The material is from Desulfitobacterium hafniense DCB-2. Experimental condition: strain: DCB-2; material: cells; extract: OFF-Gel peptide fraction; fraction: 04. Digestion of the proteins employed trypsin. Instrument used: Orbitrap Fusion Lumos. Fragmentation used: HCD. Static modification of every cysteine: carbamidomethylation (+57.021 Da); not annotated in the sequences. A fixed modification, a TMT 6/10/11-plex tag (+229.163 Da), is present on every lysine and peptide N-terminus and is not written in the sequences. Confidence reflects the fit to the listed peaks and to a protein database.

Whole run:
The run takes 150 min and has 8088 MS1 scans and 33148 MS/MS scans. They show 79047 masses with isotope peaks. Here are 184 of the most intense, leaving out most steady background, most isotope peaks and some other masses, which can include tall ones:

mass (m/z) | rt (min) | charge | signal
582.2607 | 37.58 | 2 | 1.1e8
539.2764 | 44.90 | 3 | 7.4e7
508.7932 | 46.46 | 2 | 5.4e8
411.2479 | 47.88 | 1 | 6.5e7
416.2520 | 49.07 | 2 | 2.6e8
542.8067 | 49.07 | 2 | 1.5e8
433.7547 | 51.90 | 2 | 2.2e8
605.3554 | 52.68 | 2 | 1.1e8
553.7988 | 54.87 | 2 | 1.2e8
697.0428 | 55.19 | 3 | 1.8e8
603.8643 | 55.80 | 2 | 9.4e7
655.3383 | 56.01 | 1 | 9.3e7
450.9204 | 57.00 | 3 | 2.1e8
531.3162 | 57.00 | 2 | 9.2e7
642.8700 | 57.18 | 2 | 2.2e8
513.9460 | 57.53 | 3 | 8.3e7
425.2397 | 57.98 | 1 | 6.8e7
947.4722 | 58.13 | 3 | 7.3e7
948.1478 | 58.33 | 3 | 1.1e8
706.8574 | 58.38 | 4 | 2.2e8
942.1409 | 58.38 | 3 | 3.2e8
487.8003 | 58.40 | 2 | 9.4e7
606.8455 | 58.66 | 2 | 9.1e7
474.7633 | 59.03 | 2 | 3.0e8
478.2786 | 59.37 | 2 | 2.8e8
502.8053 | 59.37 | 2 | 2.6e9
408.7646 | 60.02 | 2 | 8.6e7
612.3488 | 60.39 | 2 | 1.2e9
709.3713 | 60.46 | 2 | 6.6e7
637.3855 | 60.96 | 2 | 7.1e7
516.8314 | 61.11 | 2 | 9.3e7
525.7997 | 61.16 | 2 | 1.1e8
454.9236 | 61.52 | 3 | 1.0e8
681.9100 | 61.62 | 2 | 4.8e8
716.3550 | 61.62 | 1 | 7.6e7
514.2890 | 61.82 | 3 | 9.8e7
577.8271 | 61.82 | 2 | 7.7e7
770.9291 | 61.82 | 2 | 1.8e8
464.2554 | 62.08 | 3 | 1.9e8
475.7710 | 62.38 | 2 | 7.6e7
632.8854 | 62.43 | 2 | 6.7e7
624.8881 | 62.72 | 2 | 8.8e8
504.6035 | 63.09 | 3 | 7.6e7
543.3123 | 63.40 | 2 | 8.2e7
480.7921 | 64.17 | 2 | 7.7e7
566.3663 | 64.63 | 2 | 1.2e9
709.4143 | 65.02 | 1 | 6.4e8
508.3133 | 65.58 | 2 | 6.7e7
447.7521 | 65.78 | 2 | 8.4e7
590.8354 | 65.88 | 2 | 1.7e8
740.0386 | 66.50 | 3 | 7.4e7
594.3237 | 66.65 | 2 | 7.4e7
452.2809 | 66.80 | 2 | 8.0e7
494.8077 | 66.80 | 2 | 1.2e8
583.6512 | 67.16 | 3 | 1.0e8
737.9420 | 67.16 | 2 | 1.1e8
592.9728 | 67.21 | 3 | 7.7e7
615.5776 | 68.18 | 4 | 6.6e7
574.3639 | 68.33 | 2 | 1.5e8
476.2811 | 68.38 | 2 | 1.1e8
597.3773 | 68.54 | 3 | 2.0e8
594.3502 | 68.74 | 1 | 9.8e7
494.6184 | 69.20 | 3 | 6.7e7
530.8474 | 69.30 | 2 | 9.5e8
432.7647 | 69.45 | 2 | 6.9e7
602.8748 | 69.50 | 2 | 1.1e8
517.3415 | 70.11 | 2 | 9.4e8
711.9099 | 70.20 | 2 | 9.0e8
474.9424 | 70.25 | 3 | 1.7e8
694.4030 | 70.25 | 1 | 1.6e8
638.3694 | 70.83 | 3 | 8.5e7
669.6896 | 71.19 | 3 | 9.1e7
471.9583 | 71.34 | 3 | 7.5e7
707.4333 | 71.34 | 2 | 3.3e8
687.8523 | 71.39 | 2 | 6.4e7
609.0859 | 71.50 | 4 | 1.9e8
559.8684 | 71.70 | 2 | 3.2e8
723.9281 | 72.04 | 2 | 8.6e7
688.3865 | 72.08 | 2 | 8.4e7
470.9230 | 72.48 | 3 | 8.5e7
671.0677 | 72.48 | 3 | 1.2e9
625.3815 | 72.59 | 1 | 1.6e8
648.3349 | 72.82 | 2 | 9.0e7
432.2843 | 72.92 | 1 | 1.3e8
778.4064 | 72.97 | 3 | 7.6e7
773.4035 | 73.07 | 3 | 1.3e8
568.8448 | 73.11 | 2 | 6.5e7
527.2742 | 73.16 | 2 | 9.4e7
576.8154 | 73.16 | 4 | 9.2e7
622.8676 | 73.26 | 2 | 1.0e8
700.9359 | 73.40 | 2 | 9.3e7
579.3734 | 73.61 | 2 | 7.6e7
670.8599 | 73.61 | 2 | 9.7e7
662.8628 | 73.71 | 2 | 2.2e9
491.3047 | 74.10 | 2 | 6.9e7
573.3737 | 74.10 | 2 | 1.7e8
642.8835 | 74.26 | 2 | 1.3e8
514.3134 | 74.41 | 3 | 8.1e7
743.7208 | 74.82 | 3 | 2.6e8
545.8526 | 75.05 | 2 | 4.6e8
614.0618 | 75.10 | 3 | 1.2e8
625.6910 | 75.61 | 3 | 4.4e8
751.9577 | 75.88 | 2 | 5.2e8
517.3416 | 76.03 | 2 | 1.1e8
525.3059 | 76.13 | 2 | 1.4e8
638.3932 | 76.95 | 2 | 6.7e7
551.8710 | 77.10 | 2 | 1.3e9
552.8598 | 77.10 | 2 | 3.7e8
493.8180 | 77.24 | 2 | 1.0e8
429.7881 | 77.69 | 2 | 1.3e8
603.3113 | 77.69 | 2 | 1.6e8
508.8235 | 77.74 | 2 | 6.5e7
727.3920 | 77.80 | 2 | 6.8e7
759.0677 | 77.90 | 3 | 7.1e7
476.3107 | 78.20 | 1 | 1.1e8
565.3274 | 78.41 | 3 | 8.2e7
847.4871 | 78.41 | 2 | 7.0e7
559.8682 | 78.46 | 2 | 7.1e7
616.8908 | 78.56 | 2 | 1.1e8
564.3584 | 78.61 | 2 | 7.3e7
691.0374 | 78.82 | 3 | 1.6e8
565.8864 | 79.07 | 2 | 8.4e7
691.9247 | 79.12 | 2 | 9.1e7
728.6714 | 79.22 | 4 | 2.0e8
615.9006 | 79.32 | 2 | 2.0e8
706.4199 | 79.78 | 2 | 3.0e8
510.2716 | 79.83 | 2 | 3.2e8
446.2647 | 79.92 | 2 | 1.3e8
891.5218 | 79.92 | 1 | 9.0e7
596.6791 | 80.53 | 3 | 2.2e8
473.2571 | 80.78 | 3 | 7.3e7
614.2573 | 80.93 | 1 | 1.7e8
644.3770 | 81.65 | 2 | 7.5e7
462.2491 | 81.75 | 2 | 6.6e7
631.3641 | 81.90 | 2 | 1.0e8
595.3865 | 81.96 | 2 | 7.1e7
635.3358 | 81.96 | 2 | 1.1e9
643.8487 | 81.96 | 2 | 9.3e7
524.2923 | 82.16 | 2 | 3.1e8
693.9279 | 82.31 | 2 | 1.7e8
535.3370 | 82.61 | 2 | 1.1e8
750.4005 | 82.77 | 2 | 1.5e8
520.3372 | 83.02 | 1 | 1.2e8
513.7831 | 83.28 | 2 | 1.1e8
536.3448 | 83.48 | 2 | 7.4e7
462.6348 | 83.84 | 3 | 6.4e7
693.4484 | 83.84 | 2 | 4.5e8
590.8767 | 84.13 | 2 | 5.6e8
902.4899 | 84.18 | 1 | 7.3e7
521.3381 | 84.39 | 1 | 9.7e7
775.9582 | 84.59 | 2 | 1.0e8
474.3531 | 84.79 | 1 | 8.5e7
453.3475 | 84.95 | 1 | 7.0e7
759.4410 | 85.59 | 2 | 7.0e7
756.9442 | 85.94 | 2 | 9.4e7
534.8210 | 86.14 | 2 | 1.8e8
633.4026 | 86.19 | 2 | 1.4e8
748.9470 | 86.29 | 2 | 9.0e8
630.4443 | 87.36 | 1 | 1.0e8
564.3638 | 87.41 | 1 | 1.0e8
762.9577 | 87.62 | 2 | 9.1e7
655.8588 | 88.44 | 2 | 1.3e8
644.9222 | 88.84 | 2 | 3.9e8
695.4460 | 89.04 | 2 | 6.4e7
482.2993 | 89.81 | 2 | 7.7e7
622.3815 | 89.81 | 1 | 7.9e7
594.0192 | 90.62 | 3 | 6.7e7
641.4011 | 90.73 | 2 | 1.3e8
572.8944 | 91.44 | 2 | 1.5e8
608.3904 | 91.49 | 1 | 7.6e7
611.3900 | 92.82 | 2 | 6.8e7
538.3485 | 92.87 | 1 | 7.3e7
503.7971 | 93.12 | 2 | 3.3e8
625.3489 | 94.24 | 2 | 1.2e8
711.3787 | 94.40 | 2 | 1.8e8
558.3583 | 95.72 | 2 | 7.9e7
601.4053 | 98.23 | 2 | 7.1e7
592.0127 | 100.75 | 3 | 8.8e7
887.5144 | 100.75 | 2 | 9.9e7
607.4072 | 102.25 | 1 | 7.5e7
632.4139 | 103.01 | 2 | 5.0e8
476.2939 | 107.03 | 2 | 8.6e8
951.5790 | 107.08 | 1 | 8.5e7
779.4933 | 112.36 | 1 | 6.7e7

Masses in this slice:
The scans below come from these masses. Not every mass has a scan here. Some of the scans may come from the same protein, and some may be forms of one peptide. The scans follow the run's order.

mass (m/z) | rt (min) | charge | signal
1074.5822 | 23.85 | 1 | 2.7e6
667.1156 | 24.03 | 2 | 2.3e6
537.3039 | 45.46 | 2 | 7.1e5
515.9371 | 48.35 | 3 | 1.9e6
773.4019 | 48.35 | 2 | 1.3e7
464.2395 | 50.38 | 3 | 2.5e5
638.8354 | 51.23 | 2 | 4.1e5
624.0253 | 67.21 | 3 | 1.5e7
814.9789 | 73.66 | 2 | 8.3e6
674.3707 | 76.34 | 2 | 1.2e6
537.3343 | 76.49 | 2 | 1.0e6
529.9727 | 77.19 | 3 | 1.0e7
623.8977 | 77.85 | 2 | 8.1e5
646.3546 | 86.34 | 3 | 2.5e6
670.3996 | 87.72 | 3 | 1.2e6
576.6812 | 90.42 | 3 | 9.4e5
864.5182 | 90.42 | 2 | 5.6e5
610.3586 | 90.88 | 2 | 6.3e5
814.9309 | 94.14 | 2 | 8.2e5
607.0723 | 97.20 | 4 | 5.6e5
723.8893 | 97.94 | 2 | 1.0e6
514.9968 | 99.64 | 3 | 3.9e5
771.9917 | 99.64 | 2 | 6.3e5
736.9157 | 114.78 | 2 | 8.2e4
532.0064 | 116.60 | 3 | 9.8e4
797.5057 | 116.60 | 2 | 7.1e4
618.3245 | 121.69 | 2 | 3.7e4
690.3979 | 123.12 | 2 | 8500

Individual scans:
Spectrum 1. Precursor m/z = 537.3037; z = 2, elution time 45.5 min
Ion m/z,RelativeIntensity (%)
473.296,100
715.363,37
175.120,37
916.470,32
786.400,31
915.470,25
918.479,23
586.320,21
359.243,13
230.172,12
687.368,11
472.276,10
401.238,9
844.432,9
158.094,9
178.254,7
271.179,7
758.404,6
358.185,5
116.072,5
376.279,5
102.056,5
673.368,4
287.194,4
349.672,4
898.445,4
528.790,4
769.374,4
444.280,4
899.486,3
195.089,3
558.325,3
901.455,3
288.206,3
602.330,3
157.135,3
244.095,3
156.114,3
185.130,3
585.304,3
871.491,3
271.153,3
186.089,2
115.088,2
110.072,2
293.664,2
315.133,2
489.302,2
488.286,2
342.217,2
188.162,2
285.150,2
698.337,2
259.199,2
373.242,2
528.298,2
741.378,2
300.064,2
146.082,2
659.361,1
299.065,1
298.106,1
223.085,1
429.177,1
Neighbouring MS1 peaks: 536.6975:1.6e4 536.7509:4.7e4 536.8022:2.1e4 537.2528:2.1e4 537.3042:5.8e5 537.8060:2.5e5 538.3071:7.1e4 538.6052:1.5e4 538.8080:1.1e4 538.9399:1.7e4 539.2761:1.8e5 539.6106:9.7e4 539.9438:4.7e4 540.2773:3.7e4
Hits:
1) GNANEAIR (99%)
Source protein: Cell division protein FtsZ (ftsZ, B8FT51)
Interpreted peaks: 175.12 y1, 288.21 y2, 359.24 y3, 488.29 y4, 602.33 y5, 673.37 y6, 287.19 b1, 401.24 b2, 472.28 b3, 586.32 b4, 715.36 b5, 786.40 b6, 899.49 b7, 158.09 y1-NH3, 271.18 y2-NH3, 342.22 y3-NH3, 585.30 y5-NH3, 698.34 b5-NH3, 769.37 b6-NH3, 259.20 a1, 373.24 a2, 444.28 a3, 558.33 a4, 687.37 a5, 758.40 a6, 871.49 a7, 528.30 parent-H2O(2+), 528.79 parent-NH3(2+), 157.14 int(AI-CO), 185.13 int(AI), 186.09 int(NA), 244.10 int(NE), 315.13 int(ANE), 429.18 int(NANE), 102.06 E immonium, 230.17 whole tag

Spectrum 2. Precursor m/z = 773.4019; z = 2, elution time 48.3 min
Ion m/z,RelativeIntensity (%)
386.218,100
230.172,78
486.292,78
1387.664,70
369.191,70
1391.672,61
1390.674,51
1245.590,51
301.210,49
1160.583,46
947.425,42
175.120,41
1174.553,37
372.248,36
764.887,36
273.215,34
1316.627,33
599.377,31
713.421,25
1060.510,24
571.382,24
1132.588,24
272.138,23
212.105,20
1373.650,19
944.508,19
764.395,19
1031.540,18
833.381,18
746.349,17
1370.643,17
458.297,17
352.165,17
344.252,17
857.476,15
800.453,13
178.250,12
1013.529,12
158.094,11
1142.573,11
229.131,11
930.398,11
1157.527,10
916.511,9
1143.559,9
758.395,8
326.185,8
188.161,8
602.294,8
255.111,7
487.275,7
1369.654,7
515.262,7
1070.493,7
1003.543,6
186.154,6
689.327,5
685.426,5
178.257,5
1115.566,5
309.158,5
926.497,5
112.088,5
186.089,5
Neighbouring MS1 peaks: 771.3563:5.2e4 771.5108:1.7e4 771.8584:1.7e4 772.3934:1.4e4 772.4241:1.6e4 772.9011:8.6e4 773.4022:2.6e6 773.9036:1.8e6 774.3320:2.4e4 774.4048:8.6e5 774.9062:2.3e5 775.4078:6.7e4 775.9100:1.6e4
Hits:
1) AANINSGSSEPNR (99%)
Source protein: Large ribosomal subunit protein uL11 (rplK, B8G1V0)
Interpreted peaks: 175.12 y1, 386.22 y3, 515.26 y4, 602.29 y5, 689.33 y6, 746.35 y7, 833.38 y8, 947.43 y9, 1060.51 y10, 1174.55 y11, 1245.59 y12, 301.21 b1, 372.25 b2, 486.29 b3, 599.38 b4, 713.42 b5, 800.45 b6, 857.48 b7, 944.51 b8, 1031.54 b9, 1160.58 b10, 158.09 y1-NH3, 272.14 y2-NH3, 369.19 y3-NH3, 930.40 y9-NH3, 1157.53 y11-NH3, 926.50 b8-H2O, 1013.53 b9-H2O, 1142.57 b10-H2O, 1143.56 b10-NH3, 273.22 a1, 344.25 a2, 458.30 a3, 571.38 a4, 685.43 a5, 916.51 a8, 1003.54 a9, 1132.59 a10, 764.40 parent-H2O(2+), 764.89 parent-NH3(2+), 186.09 int(AN), 212.11 int(PN), 112.09 R-NH3 immonium, 230.17 whole tag

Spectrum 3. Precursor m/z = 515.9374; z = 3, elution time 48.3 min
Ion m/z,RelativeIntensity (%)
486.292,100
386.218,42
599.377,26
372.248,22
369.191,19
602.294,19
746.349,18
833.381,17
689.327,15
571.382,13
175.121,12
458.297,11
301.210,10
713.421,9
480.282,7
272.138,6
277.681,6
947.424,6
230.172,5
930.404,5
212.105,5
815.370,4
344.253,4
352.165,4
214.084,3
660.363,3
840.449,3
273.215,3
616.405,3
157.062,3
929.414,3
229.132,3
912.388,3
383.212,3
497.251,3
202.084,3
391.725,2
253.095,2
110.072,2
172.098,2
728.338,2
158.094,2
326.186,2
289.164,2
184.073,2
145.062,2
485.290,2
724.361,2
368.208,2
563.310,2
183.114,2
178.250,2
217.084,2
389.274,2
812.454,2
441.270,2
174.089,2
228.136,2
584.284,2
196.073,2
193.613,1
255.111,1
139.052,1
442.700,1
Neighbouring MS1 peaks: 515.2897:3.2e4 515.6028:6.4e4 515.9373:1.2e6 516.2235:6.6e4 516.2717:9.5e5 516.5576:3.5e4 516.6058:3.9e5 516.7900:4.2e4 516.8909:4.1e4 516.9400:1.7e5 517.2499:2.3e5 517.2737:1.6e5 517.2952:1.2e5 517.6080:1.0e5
The same neutral mass as scan 2, at another charge and at about the same time. Recurring here: scan 2's b5, y1, y3, y5, y6, y7, y8 and y9.
Hits:
1) AANINSGSSEPNR (99%)
Source protein: Large ribosomal subunit protein uL11 (rplK, B8G1V0)
Interpreted peaks: 175.12 y1, 289.16 y2, 386.22 y3, 193.61 y3(2+), 602.29 y5, 689.33 y6, 746.35 y7, 833.38 y8, 947.42 y9, 301.21 b1, 372.25 b2, 486.29 b3, 599.38 b4, 713.42 b5, 158.09 y1-NH3, 272.14 y2-NH3, 368.21 y3-H2O, 369.19 y3-NH3, 497.25 y4-H2O, 584.28 y5-H2O, 728.34 y7-H2O, 815.37 y8-H2O, 929.41 y9-H2O, 930.40 y9-NH3, 840.45 b7-NH3, 273.22 a1, 344.25 a2, 458.30 a3, 571.38 a4, 145.06 int(SG), 174.09 int(NS-CO), 184.07 int(NS-H2O), 202.08 int(NS), 212.11 int(PN), 217.08 int(SE), 228.14 int(NI), 230.17 whole tag

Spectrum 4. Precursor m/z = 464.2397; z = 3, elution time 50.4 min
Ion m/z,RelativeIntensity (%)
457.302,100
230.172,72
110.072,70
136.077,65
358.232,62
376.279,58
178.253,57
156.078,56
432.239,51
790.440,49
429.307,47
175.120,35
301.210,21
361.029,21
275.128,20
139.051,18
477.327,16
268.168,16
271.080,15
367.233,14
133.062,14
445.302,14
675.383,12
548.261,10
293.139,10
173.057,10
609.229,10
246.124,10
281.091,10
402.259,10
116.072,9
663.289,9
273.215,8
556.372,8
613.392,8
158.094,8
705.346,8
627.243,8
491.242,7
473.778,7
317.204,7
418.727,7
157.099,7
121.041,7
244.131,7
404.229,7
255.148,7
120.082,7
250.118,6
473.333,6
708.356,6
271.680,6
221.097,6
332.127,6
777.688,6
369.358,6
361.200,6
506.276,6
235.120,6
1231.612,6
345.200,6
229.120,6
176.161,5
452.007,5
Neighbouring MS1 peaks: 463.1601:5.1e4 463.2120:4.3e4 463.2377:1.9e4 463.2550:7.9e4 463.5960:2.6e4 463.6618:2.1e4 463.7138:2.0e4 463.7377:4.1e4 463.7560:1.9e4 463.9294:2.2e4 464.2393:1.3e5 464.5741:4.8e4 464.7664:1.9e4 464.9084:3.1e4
Hits:
1) AGVVGDDGPTHH (99%)
Source protein: 1-deoxy-D-xylulose-5-phosphate synthase (dxs, B8FQ45)
Interpreted peaks: 156.08 y1, 293.14 y2, 491.24 y4, 246.12 y4(2+), 548.26 y5, 663.29 y6, 301.21 b1, 358.23 b2, 457.30 b3, 556.37 b4, 613.39 b5, 275.13 y2-H2O, 273.22 a1, 429.31 a3, 110.07 H immonium, 230.17 whole tag

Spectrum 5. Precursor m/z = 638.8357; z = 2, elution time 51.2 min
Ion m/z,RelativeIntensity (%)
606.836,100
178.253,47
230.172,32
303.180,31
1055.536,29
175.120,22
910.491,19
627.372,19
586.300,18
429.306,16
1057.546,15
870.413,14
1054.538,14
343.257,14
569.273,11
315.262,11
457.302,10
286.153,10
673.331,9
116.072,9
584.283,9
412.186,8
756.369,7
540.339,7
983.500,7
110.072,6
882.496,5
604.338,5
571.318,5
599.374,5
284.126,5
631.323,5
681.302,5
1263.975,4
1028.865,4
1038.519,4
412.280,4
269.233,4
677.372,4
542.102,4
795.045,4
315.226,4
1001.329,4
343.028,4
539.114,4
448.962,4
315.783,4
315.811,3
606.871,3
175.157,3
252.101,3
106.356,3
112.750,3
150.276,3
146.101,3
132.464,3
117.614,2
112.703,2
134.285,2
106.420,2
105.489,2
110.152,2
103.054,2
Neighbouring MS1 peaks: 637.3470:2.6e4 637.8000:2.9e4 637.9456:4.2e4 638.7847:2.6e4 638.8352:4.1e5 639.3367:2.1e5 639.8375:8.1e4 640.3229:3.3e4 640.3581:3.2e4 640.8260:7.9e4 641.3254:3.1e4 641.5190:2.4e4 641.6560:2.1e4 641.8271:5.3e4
Hits:
1) LNM(+15.99)SPGEQR (99%)
Source protein: NAD-dependent epimerase/dehydratase (Dhaf_4183, B8FTU9)
Interpreted peaks: 175.12 y1, 303.18 y2, 586.30 y5, 673.33 y6, 343.26 b1, 457.30 b2, 604.34 b3, 286.15 y2-NH3, 569.27 y5-NH3, 756.37 y7-CH4SO, 870.41 y8-CH4SO, 540.34 b3-CH4SO, 627.37 b4-CH4SO, 910.49 b7-CH4SO, 315.26 a1, 429.31 a2, 606.84 parent-CH4SO(2+), 284.13 int(PGE), 412.19 int(PGEQ), 230.17 whole tag

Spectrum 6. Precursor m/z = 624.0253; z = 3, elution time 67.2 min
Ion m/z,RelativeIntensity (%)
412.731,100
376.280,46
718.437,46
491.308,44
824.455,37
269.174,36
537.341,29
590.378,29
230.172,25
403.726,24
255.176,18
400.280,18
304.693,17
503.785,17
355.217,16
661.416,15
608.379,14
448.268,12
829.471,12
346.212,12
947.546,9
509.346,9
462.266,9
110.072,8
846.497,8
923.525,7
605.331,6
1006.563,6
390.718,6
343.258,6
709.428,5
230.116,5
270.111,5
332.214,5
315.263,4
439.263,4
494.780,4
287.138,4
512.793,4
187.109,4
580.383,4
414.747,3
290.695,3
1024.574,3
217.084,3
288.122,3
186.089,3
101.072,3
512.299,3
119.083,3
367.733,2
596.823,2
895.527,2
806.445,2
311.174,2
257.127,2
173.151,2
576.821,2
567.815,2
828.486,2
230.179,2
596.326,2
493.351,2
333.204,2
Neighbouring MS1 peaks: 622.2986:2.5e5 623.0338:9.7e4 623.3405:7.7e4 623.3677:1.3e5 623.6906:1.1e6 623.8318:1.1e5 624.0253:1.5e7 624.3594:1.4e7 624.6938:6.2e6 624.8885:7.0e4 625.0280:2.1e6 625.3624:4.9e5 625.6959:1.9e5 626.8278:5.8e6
Hits:
1) IGHATDVTQGAVDK (99%)
Source protein: Methyl-accepting chemotaxis sensory transducer (Dhaf_1610, B8FPD3)
Interpreted peaks: 376.28 y1, 491.31 y2, 590.38 y3, 661.42 y4, 718.44 y5, 846.50 y6, 947.55 y7, 343.26 b1, 400.28 b2, 537.34 b3, 269.17 b3(2+), 608.38 b4, 304.69 b4(2+), 709.43 b5, 355.22 b5(2+), 824.46 b6, 412.73 b6(2+), 923.53 b7, 462.27 b7(2+), 1024.57 b8, 512.79 b8(2+), 576.82 b9(2+), 605.33 b10(2+), 828.49 y6-H2O, 829.47 y6-NH3, 414.75 y6-H2O(2+), 346.21 b5-H2O(2+), 806.45 b6-H2O, 403.73 b6-H2O(2+), 1006.56 b8-H2O, 503.79 b8-H2O(2+), 567.82 b9-H2O(2+), 596.33 b10-H2O(2+), 596.82 b10-NH3(2+), 315.26 a1, 509.35 a3, 580.38 a4, 895.53 a7, 186.09 int(QG), 217.08 int(TD), 230.12 int(TQ), 257.13 int(QGA), 270.11 int(ATD-H2O), 287.14 int(TQG), 288.12 int(ATD), 101.07 Q immonium, 110.07 H immonium, 230.17 whole tag

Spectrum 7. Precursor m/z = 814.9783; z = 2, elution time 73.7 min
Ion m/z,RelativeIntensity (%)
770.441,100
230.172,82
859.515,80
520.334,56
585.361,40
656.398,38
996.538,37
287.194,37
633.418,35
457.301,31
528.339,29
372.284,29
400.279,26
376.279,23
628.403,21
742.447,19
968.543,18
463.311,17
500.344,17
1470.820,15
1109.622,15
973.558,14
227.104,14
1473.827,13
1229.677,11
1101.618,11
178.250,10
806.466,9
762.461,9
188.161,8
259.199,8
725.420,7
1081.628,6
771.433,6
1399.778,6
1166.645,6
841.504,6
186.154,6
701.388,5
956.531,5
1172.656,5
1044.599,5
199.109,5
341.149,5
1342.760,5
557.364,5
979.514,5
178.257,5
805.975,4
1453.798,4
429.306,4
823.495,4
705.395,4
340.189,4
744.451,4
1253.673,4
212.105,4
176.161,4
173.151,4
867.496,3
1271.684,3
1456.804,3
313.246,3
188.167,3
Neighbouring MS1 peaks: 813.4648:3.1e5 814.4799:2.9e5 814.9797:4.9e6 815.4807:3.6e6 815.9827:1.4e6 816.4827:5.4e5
Hits:
1) GLGAGANPEIGSK (99%)
Source protein: Cell division protein FtsZ (ftsZ, B8FT51)
Interpreted peaks: 376.28 y1, 463.31 y2, 520.33 y3, 633.42 y4, 762.46 y5, 859.52 y6, 973.56 y7, 1044.60 y8, 1101.62 y9, 1172.66 y10, 1229.68 y11, 1342.76 y12, 287.19 b1, 400.28 b2, 457.30 b3, 528.34 b4, 585.36 b5, 656.40 b6, 770.44 b7, 867.50 b8, 996.54 b9, 1109.62 b10, 1166.65 b11, 1253.67 b12, 744.45 y5-H2O, 841.50 y6-H2O, 956.53 y7-NH3, 979.51 b9-NH3, 259.20 a1, 372.28 a2, 429.31 a3, 500.34 a4, 557.36 a5, 628.40 a6, 742.45 a7, 968.54 a9, 1081.63 a10, 805.98 parent-H2O(2+), 806.47 parent-NH3(2+), 199.11 int(PE-CO), 212.11 int(NP), 227.10 int(PE), 340.19 int(PEI), 341.15 int(NPE), 230.17 whole tag

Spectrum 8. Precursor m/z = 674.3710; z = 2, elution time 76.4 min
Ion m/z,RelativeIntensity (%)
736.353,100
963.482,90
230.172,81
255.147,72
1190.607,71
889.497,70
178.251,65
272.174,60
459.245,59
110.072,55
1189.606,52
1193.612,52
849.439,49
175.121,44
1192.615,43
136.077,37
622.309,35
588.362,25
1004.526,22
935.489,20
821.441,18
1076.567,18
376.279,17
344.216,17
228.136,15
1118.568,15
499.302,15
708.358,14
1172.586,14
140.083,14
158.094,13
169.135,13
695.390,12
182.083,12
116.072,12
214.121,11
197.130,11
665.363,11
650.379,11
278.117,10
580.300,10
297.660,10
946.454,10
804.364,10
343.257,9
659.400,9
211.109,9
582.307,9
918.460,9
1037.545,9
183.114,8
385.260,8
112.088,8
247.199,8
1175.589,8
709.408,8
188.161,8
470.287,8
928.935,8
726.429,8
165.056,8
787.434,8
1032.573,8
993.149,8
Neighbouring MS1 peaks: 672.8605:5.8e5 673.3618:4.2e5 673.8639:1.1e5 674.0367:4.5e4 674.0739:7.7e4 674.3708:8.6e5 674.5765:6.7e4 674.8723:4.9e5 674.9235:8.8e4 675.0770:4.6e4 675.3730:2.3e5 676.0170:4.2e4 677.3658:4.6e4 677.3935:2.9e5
Hits:
1) NDYNLNIPR (99%)
Source protein: site-specific DNA-methyltransferase (adenine-specific) (Dhaf_3954, B8FSH9)
Interpreted peaks: 175.12 y1, 272.17 y2, 385.26 y3, 499.30 y4, 726.43 y6, 889.50 y7, 1004.53 y8, 344.22 b1, 459.25 b2, 622.31 b3, 736.35 b4, 849.44 b5, 963.48 b6, 1076.57 b7, 158.09 y1-NH3, 255.15 y2-NH3, 709.41 y6-NH3, 946.45 b6-NH3, 708.36 a4, 821.44 a5, 935.49 a6, 665.36 parent-H2O(2+), 228.14 int(NL), 278.12 int(YN), 112.09 R-NH3 immonium, 136.08 Y immonium, 230.17 whole tag

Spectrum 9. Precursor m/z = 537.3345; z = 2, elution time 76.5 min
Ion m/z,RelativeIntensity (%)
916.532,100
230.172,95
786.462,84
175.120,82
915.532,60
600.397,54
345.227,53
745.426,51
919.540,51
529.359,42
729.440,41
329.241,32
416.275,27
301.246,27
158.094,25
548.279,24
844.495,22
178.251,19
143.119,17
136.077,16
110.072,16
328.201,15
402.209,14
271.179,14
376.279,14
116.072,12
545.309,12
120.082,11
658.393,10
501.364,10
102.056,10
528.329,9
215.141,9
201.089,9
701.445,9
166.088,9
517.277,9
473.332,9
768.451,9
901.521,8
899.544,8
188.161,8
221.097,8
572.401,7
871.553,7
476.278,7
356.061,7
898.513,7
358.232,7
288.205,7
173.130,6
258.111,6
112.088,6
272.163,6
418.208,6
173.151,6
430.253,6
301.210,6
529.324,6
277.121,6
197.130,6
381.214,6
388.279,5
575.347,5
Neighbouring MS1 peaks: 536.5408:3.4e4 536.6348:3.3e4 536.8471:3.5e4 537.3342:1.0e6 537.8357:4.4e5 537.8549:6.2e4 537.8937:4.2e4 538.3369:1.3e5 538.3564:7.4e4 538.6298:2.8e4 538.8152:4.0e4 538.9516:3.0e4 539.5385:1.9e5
Hits:
1) VSLAEGIR (99%)
Source protein: NAD-dependent epimerase/dehydratase (Dhaf_4183, B8FTU9)
Interpreted peaks: 175.12 y1, 288.21 y2, 345.23 y3, 545.31 y5, 658.39 y6, 745.43 y7, 329.24 b1, 416.28 b2, 529.36 b3, 600.40 b4, 729.44 b5, 786.46 b6, 899.54 b7, 158.09 y1-NH3, 271.18 y2-NH3, 328.20 y3-NH3, 768.45 b6-H2O, 301.25 a1, 388.28 a2, 501.36 a3, 572.40 a4, 701.45 a5, 871.55 a7, 528.33 parent-H2O(2+), 201.09 int(AE), 258.11 int(AEG), 272.16 int(SLA), 102.06 E immonium, 112.09 R-NH3 immonium, 230.17 whole tag

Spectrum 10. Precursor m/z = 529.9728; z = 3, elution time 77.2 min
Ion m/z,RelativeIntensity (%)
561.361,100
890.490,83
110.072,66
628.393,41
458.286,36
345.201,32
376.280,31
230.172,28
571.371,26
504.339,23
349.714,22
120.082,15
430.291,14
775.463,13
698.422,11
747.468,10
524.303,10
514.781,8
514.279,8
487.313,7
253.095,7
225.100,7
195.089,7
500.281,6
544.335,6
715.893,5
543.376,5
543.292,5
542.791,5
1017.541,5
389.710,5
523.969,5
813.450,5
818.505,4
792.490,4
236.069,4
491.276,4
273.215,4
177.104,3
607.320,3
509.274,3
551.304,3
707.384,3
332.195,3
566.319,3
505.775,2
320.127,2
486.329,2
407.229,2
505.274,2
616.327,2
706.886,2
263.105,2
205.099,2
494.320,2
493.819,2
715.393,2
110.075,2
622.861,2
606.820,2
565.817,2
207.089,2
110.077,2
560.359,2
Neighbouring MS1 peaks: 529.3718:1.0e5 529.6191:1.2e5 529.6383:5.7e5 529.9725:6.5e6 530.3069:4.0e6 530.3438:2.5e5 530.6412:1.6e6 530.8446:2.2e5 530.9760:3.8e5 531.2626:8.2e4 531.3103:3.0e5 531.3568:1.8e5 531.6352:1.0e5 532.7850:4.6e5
Hits:
1) DIIGFDHGQK (99%)
Source protein: Histidinol-phosphatase (Dhaf_4086, B8FT79)
Interpreted peaks: 376.28 y1, 504.34 y2, 561.36 y3, 698.42 y4, 349.71 y4(2+), 813.45 y5, 407.23 y5(2+), 1017.54 y7, 509.27 y7(2+), 565.82 y8(2+), 345.20 b1, 458.29 b2, 571.37 b3, 628.39 b4, 775.46 b5, 890.49 b6, 514.28 b7(2+), 542.79 b8(2+), 606.82 b9(2+), 486.33 y2-H2O, 487.31 y2-NH3, 544.34 y3-NH3, 505.27 b7-H2O(2+), 430.29 a2, 543.38 a3, 747.47 a5, 523.97 parent-H2O(3+), 177.10 int(GF-CO), 195.09 int(HG), 205.10 int(GF), 225.10 int(DH-CO), 253.10 int(DH), 263.11 int(FD), 320.13 int(GFD), 110.07 H immonium, 120.08 F immonium, 230.17 whole tag, 505.78 b7-H2O(2+) isotope, 514.78 b7(2+) isotope, 543.29 b8(2+) isotope

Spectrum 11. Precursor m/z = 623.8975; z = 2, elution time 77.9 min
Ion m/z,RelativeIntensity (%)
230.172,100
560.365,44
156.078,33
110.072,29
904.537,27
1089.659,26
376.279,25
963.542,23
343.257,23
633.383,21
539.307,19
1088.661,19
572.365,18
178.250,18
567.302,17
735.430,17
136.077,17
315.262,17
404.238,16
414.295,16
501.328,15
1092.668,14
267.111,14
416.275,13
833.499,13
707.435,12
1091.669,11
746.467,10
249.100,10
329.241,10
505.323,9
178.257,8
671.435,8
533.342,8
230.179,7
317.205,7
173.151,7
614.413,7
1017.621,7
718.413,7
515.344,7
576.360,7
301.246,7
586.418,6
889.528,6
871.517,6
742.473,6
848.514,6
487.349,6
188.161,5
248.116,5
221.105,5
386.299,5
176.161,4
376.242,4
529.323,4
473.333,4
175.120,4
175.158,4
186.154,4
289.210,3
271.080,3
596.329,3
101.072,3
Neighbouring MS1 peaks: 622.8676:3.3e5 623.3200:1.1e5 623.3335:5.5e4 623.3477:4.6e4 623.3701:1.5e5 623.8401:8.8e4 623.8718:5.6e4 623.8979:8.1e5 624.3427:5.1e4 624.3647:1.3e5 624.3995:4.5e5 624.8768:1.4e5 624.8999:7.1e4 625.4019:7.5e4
Hits:
1) IASLGAEK (99%)
Source protein: Alanine dehydrogenase (Dhaf_2068, B8FRW7)
Interpreted peaks: 376.28 y1, 505.32 y2, 576.36 y3, 633.38 y4, 746.47 y5, 833.50 y6, 904.54 y7, 343.26 b1, 414.30 b2, 501.33 b3, 614.41 b4, 671.44 b5, 742.47 b6, 871.52 b7, 315.26 a1, 386.30 a2, 473.33 a3, 586.42 a4, 230.17 whole tag

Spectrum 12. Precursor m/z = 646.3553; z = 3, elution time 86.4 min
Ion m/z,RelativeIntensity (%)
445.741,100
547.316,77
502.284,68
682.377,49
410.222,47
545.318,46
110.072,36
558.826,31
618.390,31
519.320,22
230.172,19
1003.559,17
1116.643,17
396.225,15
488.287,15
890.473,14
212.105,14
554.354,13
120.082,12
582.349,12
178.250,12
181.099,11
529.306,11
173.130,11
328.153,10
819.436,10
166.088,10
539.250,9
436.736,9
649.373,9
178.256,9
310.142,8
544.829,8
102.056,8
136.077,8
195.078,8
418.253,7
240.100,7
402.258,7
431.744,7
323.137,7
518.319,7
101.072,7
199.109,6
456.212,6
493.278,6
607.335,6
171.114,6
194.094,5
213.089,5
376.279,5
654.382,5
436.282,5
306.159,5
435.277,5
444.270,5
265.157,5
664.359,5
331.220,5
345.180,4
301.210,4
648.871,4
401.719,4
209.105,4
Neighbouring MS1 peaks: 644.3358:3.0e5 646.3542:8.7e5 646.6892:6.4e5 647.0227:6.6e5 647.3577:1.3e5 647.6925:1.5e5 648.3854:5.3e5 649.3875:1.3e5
Hits:
1) VTDHHAIIPTEQTVF (98%)
Source protein: DNA topoisomerase 3 (topB, B8FZ29)
Interpreted peaks: 166.09 y1, 265.16 y2, 545.32 b3, 682.38 b4, 819.44 b5, 410.22 b5(2+), 890.47 b6, 445.74 b6(2+), 1003.56 b7, 502.28 b7(2+), 1116.64 b8, 558.83 b8(2+), 436.74 b6-H2O(2+), 493.28 b7-H2O(2+), 648.87 b10-H2O(2+), 654.38 a4, 171.11 int(PT-CO), 181.10 int(PT-H2O), 199.11 int(PT), 209.11 int(HA), 310.14 int(PTE-H2O), 328.15 int(PTE), 435.28 int(HAII), 456.21 int(PTEQ), 101.07 Q immonium, 102.06 E immonium, 110.07 H immonium, 120.08 F immonium, 230.17 whole tag

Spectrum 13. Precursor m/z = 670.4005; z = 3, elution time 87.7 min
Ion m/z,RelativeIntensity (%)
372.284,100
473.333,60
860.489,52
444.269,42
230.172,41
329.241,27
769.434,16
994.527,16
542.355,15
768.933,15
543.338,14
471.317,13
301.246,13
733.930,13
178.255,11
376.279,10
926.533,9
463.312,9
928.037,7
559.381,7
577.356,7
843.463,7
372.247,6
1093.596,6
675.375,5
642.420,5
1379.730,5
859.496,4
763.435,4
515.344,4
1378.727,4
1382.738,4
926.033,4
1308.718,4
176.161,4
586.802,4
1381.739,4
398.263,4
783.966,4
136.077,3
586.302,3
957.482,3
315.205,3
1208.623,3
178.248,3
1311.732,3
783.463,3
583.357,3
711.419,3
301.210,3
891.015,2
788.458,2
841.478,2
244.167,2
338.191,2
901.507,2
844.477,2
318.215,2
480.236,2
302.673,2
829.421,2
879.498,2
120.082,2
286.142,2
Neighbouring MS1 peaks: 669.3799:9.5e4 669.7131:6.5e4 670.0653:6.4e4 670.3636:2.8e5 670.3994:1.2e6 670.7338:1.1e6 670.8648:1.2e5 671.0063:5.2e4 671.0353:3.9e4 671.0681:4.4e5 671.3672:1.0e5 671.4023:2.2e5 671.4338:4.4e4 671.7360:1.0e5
Hits:
1) VDVPGFGYKDPK (99%)
Source protein: Extracellular solute-binding protein family 3 (Dhaf_1043, B8FZM9)
Interpreted peaks: 376.28 y1, 473.33 y2, 583.36 y6(2+), 733.93 y9(2+), 783.46 y10(2+), 329.24 b1, 444.27 b2, 543.34 b3, 844.48 b6, 901.51 b7, 711.42 b9(2+), 768.93 b10(2+), 301.25 a1, 515.34 a3, 879.50 int(PGFGYK), 120.08 F immonium, 136.08 Y immonium, 230.17 whole tag, 769.43 b10(2+) isotope, 783.97 y10(2+) isotope

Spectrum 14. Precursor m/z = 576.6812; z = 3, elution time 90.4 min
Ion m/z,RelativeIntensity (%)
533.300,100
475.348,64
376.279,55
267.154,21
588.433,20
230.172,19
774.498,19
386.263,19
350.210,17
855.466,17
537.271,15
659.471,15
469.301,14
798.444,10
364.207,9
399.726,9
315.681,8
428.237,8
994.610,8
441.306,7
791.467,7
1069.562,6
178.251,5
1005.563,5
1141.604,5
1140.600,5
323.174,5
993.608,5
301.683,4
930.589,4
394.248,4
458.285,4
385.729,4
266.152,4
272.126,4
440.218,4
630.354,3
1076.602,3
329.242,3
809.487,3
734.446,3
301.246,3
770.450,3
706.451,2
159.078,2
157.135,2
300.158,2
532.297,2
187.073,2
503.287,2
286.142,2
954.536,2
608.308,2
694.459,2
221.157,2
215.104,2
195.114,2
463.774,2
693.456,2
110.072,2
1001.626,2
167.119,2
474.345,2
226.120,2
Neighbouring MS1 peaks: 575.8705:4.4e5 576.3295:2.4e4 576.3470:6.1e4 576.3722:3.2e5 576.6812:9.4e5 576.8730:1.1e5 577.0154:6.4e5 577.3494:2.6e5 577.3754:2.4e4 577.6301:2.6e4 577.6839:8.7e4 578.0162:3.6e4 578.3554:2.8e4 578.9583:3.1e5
Hits:
1) VGM(+15.99)PPAGVDALVK (99%)
Source protein: Alanine dehydrogenase (Dhaf_2068, B8FRW7)
Interpreted peaks: 376.28 y1, 475.35 y2, 588.43 y3, 659.47 y4, 774.50 y5, 930.59 y7, 1001.63 y8, 329.24 b1, 386.26 b2, 533.30 b3, 630.35 b4, 798.44 b6, 855.47 b7, 954.54 b8, 1069.56 b9, 1140.60 b10, 469.30 b3-CH4SO, 734.45 b6-CH4SO, 791.47 b7-CH4SO, 1005.56 b9-CH4SO, 1076.60 b10-CH4SO, 301.25 a1, 770.45 a6, 159.08 int(DA-CO), 167.12 int(PP-CO), 187.07 int(DA), 195.11 int(PP), 215.10 int(VD), 226.12 int(PAG), 266.15 int(PPA), 272.13 int(GVD), 286.14 int(VDA), 300.16 int(DAL), 323.17 int(PPAG), 440.22 int(PAGVD), 537.27 int(PPAGVD), 230.17 whole tag, 1141.60 b10 isotope

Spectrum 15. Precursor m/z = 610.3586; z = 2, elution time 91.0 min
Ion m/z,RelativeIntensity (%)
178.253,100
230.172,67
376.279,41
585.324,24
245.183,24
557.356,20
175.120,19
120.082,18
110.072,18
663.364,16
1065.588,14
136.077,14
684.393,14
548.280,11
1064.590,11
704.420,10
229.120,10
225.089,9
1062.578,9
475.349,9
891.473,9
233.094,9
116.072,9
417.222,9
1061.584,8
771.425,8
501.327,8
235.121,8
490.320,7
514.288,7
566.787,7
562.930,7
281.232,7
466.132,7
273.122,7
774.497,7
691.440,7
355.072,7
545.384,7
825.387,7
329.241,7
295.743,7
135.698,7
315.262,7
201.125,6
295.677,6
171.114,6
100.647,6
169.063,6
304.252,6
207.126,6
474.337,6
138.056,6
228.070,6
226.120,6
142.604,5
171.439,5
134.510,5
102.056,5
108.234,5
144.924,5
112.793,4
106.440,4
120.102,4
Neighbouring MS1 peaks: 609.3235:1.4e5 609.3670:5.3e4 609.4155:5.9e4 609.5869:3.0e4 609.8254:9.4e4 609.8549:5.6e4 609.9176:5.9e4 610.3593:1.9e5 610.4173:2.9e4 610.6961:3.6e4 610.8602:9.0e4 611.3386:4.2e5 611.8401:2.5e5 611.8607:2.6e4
Hits:
1) VLDFVGGQR (90%)
Source protein: Fimbrial assembly family protein (Dhaf_3548, B8FQA5)
Interpreted peaks: 175.12 y1, 417.22 y4, 663.36 y6, 891.47 y8, 329.24 b1, 557.36 b3, 704.42 b4, 120.08 F immonium, 230.17 whole tag

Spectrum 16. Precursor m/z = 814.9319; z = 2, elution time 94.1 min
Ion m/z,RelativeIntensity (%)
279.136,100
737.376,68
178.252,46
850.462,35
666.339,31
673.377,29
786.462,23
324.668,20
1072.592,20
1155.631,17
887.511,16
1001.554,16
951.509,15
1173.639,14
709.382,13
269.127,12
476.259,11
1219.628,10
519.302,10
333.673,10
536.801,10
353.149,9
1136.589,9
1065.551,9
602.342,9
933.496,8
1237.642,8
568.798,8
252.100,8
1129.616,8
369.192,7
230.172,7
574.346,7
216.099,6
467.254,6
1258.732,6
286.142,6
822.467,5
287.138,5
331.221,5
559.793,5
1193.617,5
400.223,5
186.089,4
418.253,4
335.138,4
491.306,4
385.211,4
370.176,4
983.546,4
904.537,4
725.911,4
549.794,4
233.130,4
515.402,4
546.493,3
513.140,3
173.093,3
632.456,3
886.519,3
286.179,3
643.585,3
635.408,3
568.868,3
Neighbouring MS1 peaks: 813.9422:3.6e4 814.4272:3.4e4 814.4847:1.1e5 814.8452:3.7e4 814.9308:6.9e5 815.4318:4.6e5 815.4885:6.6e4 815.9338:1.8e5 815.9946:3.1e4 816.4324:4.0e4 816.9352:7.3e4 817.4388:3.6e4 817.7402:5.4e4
Hits:
1) TSTM(+15.99)ALTNATLPY (99%)
Source protein: Alanine dehydrogenase (Dhaf_2068, B8FRW7)
Interpreted peaks: 279.14 y2, 331.22 b1, 418.25 b2, 519.30 b3, 666.34 b4, 737.38 b5, 850.46 b6, 951.51 b7, 1065.55 b8, 1136.59 b9, 1237.64 b10, 602.34 b4-CH4SO, 673.38 b5-CH4SO, 786.46 b6-CH4SO, 887.51 b7-CH4SO, 933.50 b7-H2O, 1001.55 b8-CH4SO, 1072.59 b9-CH4SO, 1173.64 b10-CH4SO, 1219.63 b10-H2O, 491.31 a3, 709.38 a5, 822.47 a6, 173.09 int(AT), 186.09 int(NA), 216.10 int(TN), 269.13 int(TNA-H2O), 286.18 int(ALT), 287.14 int(TNA), 400.22 int(ALTN), 230.17 whole tag

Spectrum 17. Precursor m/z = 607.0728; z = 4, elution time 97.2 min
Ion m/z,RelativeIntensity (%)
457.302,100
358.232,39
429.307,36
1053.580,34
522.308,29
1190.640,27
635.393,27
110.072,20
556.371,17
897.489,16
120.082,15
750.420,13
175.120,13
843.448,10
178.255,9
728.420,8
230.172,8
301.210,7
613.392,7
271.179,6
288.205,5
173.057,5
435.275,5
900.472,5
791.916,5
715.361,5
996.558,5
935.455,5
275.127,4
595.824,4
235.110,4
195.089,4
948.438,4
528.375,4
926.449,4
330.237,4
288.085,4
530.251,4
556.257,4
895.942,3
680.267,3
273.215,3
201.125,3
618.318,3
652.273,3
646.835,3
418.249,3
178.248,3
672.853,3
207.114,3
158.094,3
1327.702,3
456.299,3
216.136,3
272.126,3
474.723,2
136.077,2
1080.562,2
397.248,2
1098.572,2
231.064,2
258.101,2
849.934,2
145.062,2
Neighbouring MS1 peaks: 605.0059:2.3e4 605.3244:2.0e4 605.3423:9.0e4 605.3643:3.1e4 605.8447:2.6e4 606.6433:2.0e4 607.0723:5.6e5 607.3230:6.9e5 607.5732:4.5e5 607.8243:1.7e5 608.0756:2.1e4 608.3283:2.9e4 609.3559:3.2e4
Relative to scan 4, this peptide measures about 1034.56 Da heavier. Shared peaks include scan 4's b1, b2, b3, b4 and b5. Shifted by that mass: scan 4's y1 to 1190.64 (y10 here), y2 to 1327.70 (y11 here).
Hits:
1) AGVVGDDGPTHHGVFDISFLR (99%)
Source protein: 1-deoxy-D-xylulose-5-phosphate synthase (dxs, B8FQ45)
Interpreted peaks: 175.12 y1, 288.21 y2, 435.28 y3, 522.31 y4, 635.39 y5, 750.42 y6, 897.49 y7, 996.56 y8, 1053.58 y9, 1190.64 y10, 595.82 y10(2+), 1327.70 y11, 791.92 y14(2+), 935.46 y17(2+), 301.21 b1, 358.23 b2, 457.30 b3, 556.37 b4, 613.39 b5, 728.42 b6, 843.45 b7, 900.47 b8, 1098.57 b10, 618.32 b11(2+), 715.36 b13(2+), 895.94 b16(2+), 158.09 y1-NH3, 271.18 y2-NH3, 418.25 y3-NH3, 926.45 y17-H2O(2+), 1080.56 b10-H2O, 273.22 a1, 330.24 a2, 429.31 a3, 528.38 a4, 145.06 int(GD-CO), 173.06 int(GD), 195.09 int(HG), 201.13 int(IS), 207.11 int(SF-CO), 231.06 int(DD), 235.11 int(SF), 272.13 int(VGD), 275.13 int(HH), 288.09 int(GDD), 530.25 int(PTHHG), 110.07 H immonium, 120.08 F immonium, 230.17 whole tag

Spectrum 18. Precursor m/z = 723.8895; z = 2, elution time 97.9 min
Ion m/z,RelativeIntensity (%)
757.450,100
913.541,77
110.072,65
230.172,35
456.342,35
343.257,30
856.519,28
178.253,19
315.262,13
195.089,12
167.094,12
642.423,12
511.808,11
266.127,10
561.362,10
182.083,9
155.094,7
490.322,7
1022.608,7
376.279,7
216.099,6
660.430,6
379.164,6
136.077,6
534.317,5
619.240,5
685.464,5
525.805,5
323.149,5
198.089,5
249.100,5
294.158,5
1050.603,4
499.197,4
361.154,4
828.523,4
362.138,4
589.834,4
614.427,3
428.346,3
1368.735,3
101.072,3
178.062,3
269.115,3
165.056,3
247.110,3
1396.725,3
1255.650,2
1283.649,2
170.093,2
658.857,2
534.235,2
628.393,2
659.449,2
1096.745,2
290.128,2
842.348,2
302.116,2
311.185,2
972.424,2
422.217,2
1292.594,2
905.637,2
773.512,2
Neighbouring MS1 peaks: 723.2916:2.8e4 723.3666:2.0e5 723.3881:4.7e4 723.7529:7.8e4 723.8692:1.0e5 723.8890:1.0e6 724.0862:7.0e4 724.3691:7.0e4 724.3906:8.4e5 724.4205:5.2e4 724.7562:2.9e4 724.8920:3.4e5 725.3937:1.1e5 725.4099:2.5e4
Hits:
1) IIWDVGHQSY (99%)
Source protein: 1-deoxy-D-xylulose-5-phosphate synthase (dxs, B8FQ45)
Interpreted peaks: 182.08 y1, 269.12 y2, 534.24 y4, 343.26 b1, 456.34 b2, 642.42 b3, 757.45 b4, 856.52 b5, 913.54 b6, 1050.60 b7, 525.81 b7(2+), 589.83 b8(2+), 379.16 y3-H2O, 315.26 a1, 428.35 a2, 614.43 a3, 828.52 a5, 1022.61 a7, 167.09 int(GH-CO), 195.09 int(GH), 198.09 int(QS-H2O), 216.10 int(QS), 266.13 int(HQ), 294.16 int(VGH), 302.12 int(WD), 323.15 int(GHQ), 422.22 int(VGHQ), 101.07 Q immonium, 110.07 H immonium, 136.08 Y immonium, 230.17 whole tag

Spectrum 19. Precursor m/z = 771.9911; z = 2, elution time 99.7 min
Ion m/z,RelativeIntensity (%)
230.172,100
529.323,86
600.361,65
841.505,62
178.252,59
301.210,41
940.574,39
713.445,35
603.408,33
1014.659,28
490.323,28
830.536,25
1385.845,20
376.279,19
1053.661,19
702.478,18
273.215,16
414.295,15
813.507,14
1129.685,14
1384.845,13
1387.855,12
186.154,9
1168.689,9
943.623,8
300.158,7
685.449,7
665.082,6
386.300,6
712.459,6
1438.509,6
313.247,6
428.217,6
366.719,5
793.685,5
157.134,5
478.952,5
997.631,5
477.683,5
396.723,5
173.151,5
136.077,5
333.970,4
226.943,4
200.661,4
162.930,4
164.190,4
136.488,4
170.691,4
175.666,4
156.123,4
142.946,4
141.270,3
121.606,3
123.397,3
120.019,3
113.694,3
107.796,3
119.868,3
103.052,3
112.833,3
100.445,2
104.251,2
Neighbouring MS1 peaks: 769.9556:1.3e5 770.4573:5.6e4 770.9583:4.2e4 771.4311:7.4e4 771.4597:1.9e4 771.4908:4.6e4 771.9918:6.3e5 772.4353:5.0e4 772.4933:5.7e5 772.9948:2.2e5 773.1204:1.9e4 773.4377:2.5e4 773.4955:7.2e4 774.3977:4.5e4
Hits:
1) ALDAIQVLNK (99%)
Source protein: Formylmethanofuran dehydrogenase subunit E region (Dhaf_2992, B8FYU2)
Interpreted peaks: 376.28 y1, 490.32 y2, 603.41 y3, 702.48 y4, 830.54 y5, 943.62 y6, 1014.66 y7, 1129.69 y8, 301.21 b1, 414.30 b2, 529.32 b3, 600.36 b4, 713.45 b5, 841.51 b6, 940.57 b7, 1053.66 b8, 685.45 y4-NH3, 813.51 y5-NH3, 997.63 y7-NH3, 273.22 a1, 386.30 a2, 300.16 int(LDA), 428.22 int(DAIQ), 230.17 whole tag

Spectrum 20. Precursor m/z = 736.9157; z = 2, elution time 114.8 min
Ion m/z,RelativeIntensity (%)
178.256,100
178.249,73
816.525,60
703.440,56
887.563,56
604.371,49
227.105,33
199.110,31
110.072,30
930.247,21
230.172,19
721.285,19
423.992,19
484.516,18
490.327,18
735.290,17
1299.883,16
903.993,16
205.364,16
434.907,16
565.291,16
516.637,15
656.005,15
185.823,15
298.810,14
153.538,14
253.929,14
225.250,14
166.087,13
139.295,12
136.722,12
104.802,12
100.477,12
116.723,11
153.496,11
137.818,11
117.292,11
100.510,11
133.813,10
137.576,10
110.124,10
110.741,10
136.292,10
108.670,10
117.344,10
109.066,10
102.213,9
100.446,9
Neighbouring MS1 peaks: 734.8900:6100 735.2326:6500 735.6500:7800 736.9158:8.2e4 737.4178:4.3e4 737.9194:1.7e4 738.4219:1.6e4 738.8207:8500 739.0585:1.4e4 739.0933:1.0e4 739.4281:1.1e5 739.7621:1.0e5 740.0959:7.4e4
Hits:
1) IFNVLAHPEGF (99%)
Source protein: Putative cell wall binding repeat 2-containing protein (Dhaf_4506, B8FWK9)
Interpreted peaks: 166.09 y1, 490.33 b2, 604.37 b3, 703.44 b4, 816.53 b5, 887.56 b6, 110.07 H immonium, 230.17 whole tag

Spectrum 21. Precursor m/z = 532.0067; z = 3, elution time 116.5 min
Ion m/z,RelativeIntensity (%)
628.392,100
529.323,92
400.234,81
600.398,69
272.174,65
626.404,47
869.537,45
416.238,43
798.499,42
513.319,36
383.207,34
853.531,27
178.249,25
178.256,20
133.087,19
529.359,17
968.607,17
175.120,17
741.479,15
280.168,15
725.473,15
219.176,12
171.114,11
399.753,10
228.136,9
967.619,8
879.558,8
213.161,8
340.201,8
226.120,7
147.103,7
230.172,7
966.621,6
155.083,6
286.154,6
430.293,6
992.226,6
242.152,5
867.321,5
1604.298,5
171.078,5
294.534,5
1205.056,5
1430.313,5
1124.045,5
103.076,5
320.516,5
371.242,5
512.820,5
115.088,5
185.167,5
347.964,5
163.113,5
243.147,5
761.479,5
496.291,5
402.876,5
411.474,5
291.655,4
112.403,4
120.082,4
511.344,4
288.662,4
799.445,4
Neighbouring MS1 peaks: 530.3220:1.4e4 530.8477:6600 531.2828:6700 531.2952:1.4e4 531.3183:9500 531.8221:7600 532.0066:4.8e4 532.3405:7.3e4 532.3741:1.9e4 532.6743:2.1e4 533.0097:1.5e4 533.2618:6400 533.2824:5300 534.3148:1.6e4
Hits:
1) ADLVIGAVLIPGAR (99%)
Source protein: Alanine dehydrogenase (Dhaf_2068, B8FRW7)
Interpreted peaks: 175.12 y1, 400.23 y4, 513.32 y5, 626.40 y6, 725.47 y7, 853.53 y9, 966.62 y10, 416.24 b2, 529.32 b3, 628.39 b4, 741.48 b5, 798.50 b6, 869.54 b7, 968.61 b8, 286.15 y3-NH3, 383.21 y4-NH3, 496.29 y5-NH3, 600.40 a4, 155.08 int(PG), 171.11 int(IG), 185.17 int(LV-CO), 213.16 int(LV), 226.12 int(PGA), 228.14 int(GAV), 242.15 int(IGA), 230.17 whole tag

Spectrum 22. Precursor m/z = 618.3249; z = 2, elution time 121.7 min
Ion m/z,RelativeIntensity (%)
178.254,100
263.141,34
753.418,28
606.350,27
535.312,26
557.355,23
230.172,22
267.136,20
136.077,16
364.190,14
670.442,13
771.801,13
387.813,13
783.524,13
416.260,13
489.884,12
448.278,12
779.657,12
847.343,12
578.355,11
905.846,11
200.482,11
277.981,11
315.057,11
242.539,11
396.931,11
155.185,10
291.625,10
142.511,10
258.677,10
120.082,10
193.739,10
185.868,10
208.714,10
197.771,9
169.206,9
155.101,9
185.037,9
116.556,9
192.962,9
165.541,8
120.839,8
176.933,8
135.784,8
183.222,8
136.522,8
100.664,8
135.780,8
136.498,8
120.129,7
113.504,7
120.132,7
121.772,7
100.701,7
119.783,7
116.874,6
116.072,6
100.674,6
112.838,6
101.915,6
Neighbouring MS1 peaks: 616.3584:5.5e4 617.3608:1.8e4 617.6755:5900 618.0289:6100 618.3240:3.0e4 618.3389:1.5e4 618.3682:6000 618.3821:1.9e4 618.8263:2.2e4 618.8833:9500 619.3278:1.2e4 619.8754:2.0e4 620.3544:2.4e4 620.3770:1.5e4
Hits: unassigned

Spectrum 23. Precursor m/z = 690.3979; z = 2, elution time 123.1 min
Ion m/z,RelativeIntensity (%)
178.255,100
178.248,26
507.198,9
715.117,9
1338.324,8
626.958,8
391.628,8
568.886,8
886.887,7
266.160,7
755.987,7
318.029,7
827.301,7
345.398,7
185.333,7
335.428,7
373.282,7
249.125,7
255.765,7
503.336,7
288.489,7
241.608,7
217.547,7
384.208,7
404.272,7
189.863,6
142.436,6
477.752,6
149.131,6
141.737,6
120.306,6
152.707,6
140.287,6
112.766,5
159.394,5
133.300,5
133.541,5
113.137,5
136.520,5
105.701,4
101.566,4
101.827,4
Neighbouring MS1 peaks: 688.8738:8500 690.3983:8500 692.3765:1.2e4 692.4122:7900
Hits: unidentified

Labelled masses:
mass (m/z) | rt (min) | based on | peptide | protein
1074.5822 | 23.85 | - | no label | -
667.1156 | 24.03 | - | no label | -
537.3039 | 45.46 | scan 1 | GNANEAIR | ftsZ
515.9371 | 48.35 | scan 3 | AANINSGSSEPNR | rplK
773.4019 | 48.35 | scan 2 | AANINSGSSEPNR | rplK
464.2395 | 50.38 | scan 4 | AGVVGDDGPTHH | dxs
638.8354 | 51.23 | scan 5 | LNM(+15.99)SPGEQR | NAD-dependent epimerase/dehydratase (B8FTU9)
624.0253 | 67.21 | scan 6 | IGHATDVTQGAVDK | Methyl-accepting chemotaxis sensory transducer (B8FPD3)
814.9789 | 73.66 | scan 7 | GLGAGANPEIGSK | ftsZ
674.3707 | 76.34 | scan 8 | NDYNLNIPR | site-specific DNA-methyltransferase (adenine-specific) (B8FSH9)
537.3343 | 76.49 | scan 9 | VSLAEGIR | NAD-dependent epimerase/dehydratase (B8FTU9)
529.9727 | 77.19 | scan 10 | DIIGFDHGQK | Histidinol-phosphatase (B8FT79)
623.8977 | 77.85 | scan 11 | IASLGAEK | Alanine dehydrogenase (B8FRW7)
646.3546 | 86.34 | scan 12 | VTDHHAIIPTEQTVF | topB
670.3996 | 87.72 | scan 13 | VDVPGFGYKDPK | Extracellular solute-binding protein family 3 (B8FZM9)
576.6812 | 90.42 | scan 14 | VGM(+15.99)PPAGVDALVK | Alanine dehydrogenase (B8FRW7)
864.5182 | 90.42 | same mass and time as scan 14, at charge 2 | VGM(+15.99)PPAGVDALVK | Alanine dehydrogenase (B8FRW7)
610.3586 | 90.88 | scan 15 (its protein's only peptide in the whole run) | VLDFVGGQR | Fimbrial assembly family protein (B8FQA5) (rests on one peptide)
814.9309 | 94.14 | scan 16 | TSTM(+15.99)ALTNATLPY | Alanine dehydrogenase (B8FRW7)
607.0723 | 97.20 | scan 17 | AGVVGDDGPTHHGVFDISFLR | dxs
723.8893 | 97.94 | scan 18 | IIWDVGHQSY | dxs
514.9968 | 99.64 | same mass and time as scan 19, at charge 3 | ALDAIQVLNK | Formylmethanofuran dehydrogenase subunit E region (B8FYU2)
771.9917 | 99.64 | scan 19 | ALDAIQVLNK | Formylmethanofuran dehydrogenase subunit E region (B8FYU2)
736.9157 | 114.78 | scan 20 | IFNVLAHPEGF | Putative cell wall binding repeat 2-containing protein (B8FWK9)
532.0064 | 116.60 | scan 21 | ADLVIGAVLIPGAR | Alanine dehydrogenase (B8FRW7)
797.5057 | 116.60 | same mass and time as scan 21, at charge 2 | ADLVIGAVLIPGAR | Alanine dehydrogenase (B8FRW7)
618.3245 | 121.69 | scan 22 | no label | -
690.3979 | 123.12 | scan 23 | no label | -

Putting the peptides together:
- Scans 1 and 7: 2 peptides of Cell division protein FtsZ (ftsZ, B8FT51). These scans cover residues 68-80 and 327-334 of its 353 residues.
- Scans 4, 17 and 18: 3 peptides of 1-deoxy-D-xylulose-5-phosphate synthase (dxs, B8FQ45). These scans cover residues 67-76 and 417-437 of its 631 residues.
- Scans 5 and 9: 2 peptides of NAD-dependent epimerase/dehydratase (Dhaf_4183, B8FTU9). These scans cover residues 189-197 and 283-290 of its 295 residues.
- Scans 11, 14, 16 and 21: 4 peptides of Alanine dehydrogenase (Dhaf_2068, B8FRW7). These scans cover residues 16-28, 232-245, 309-321 and 325-332 of its 371 residues.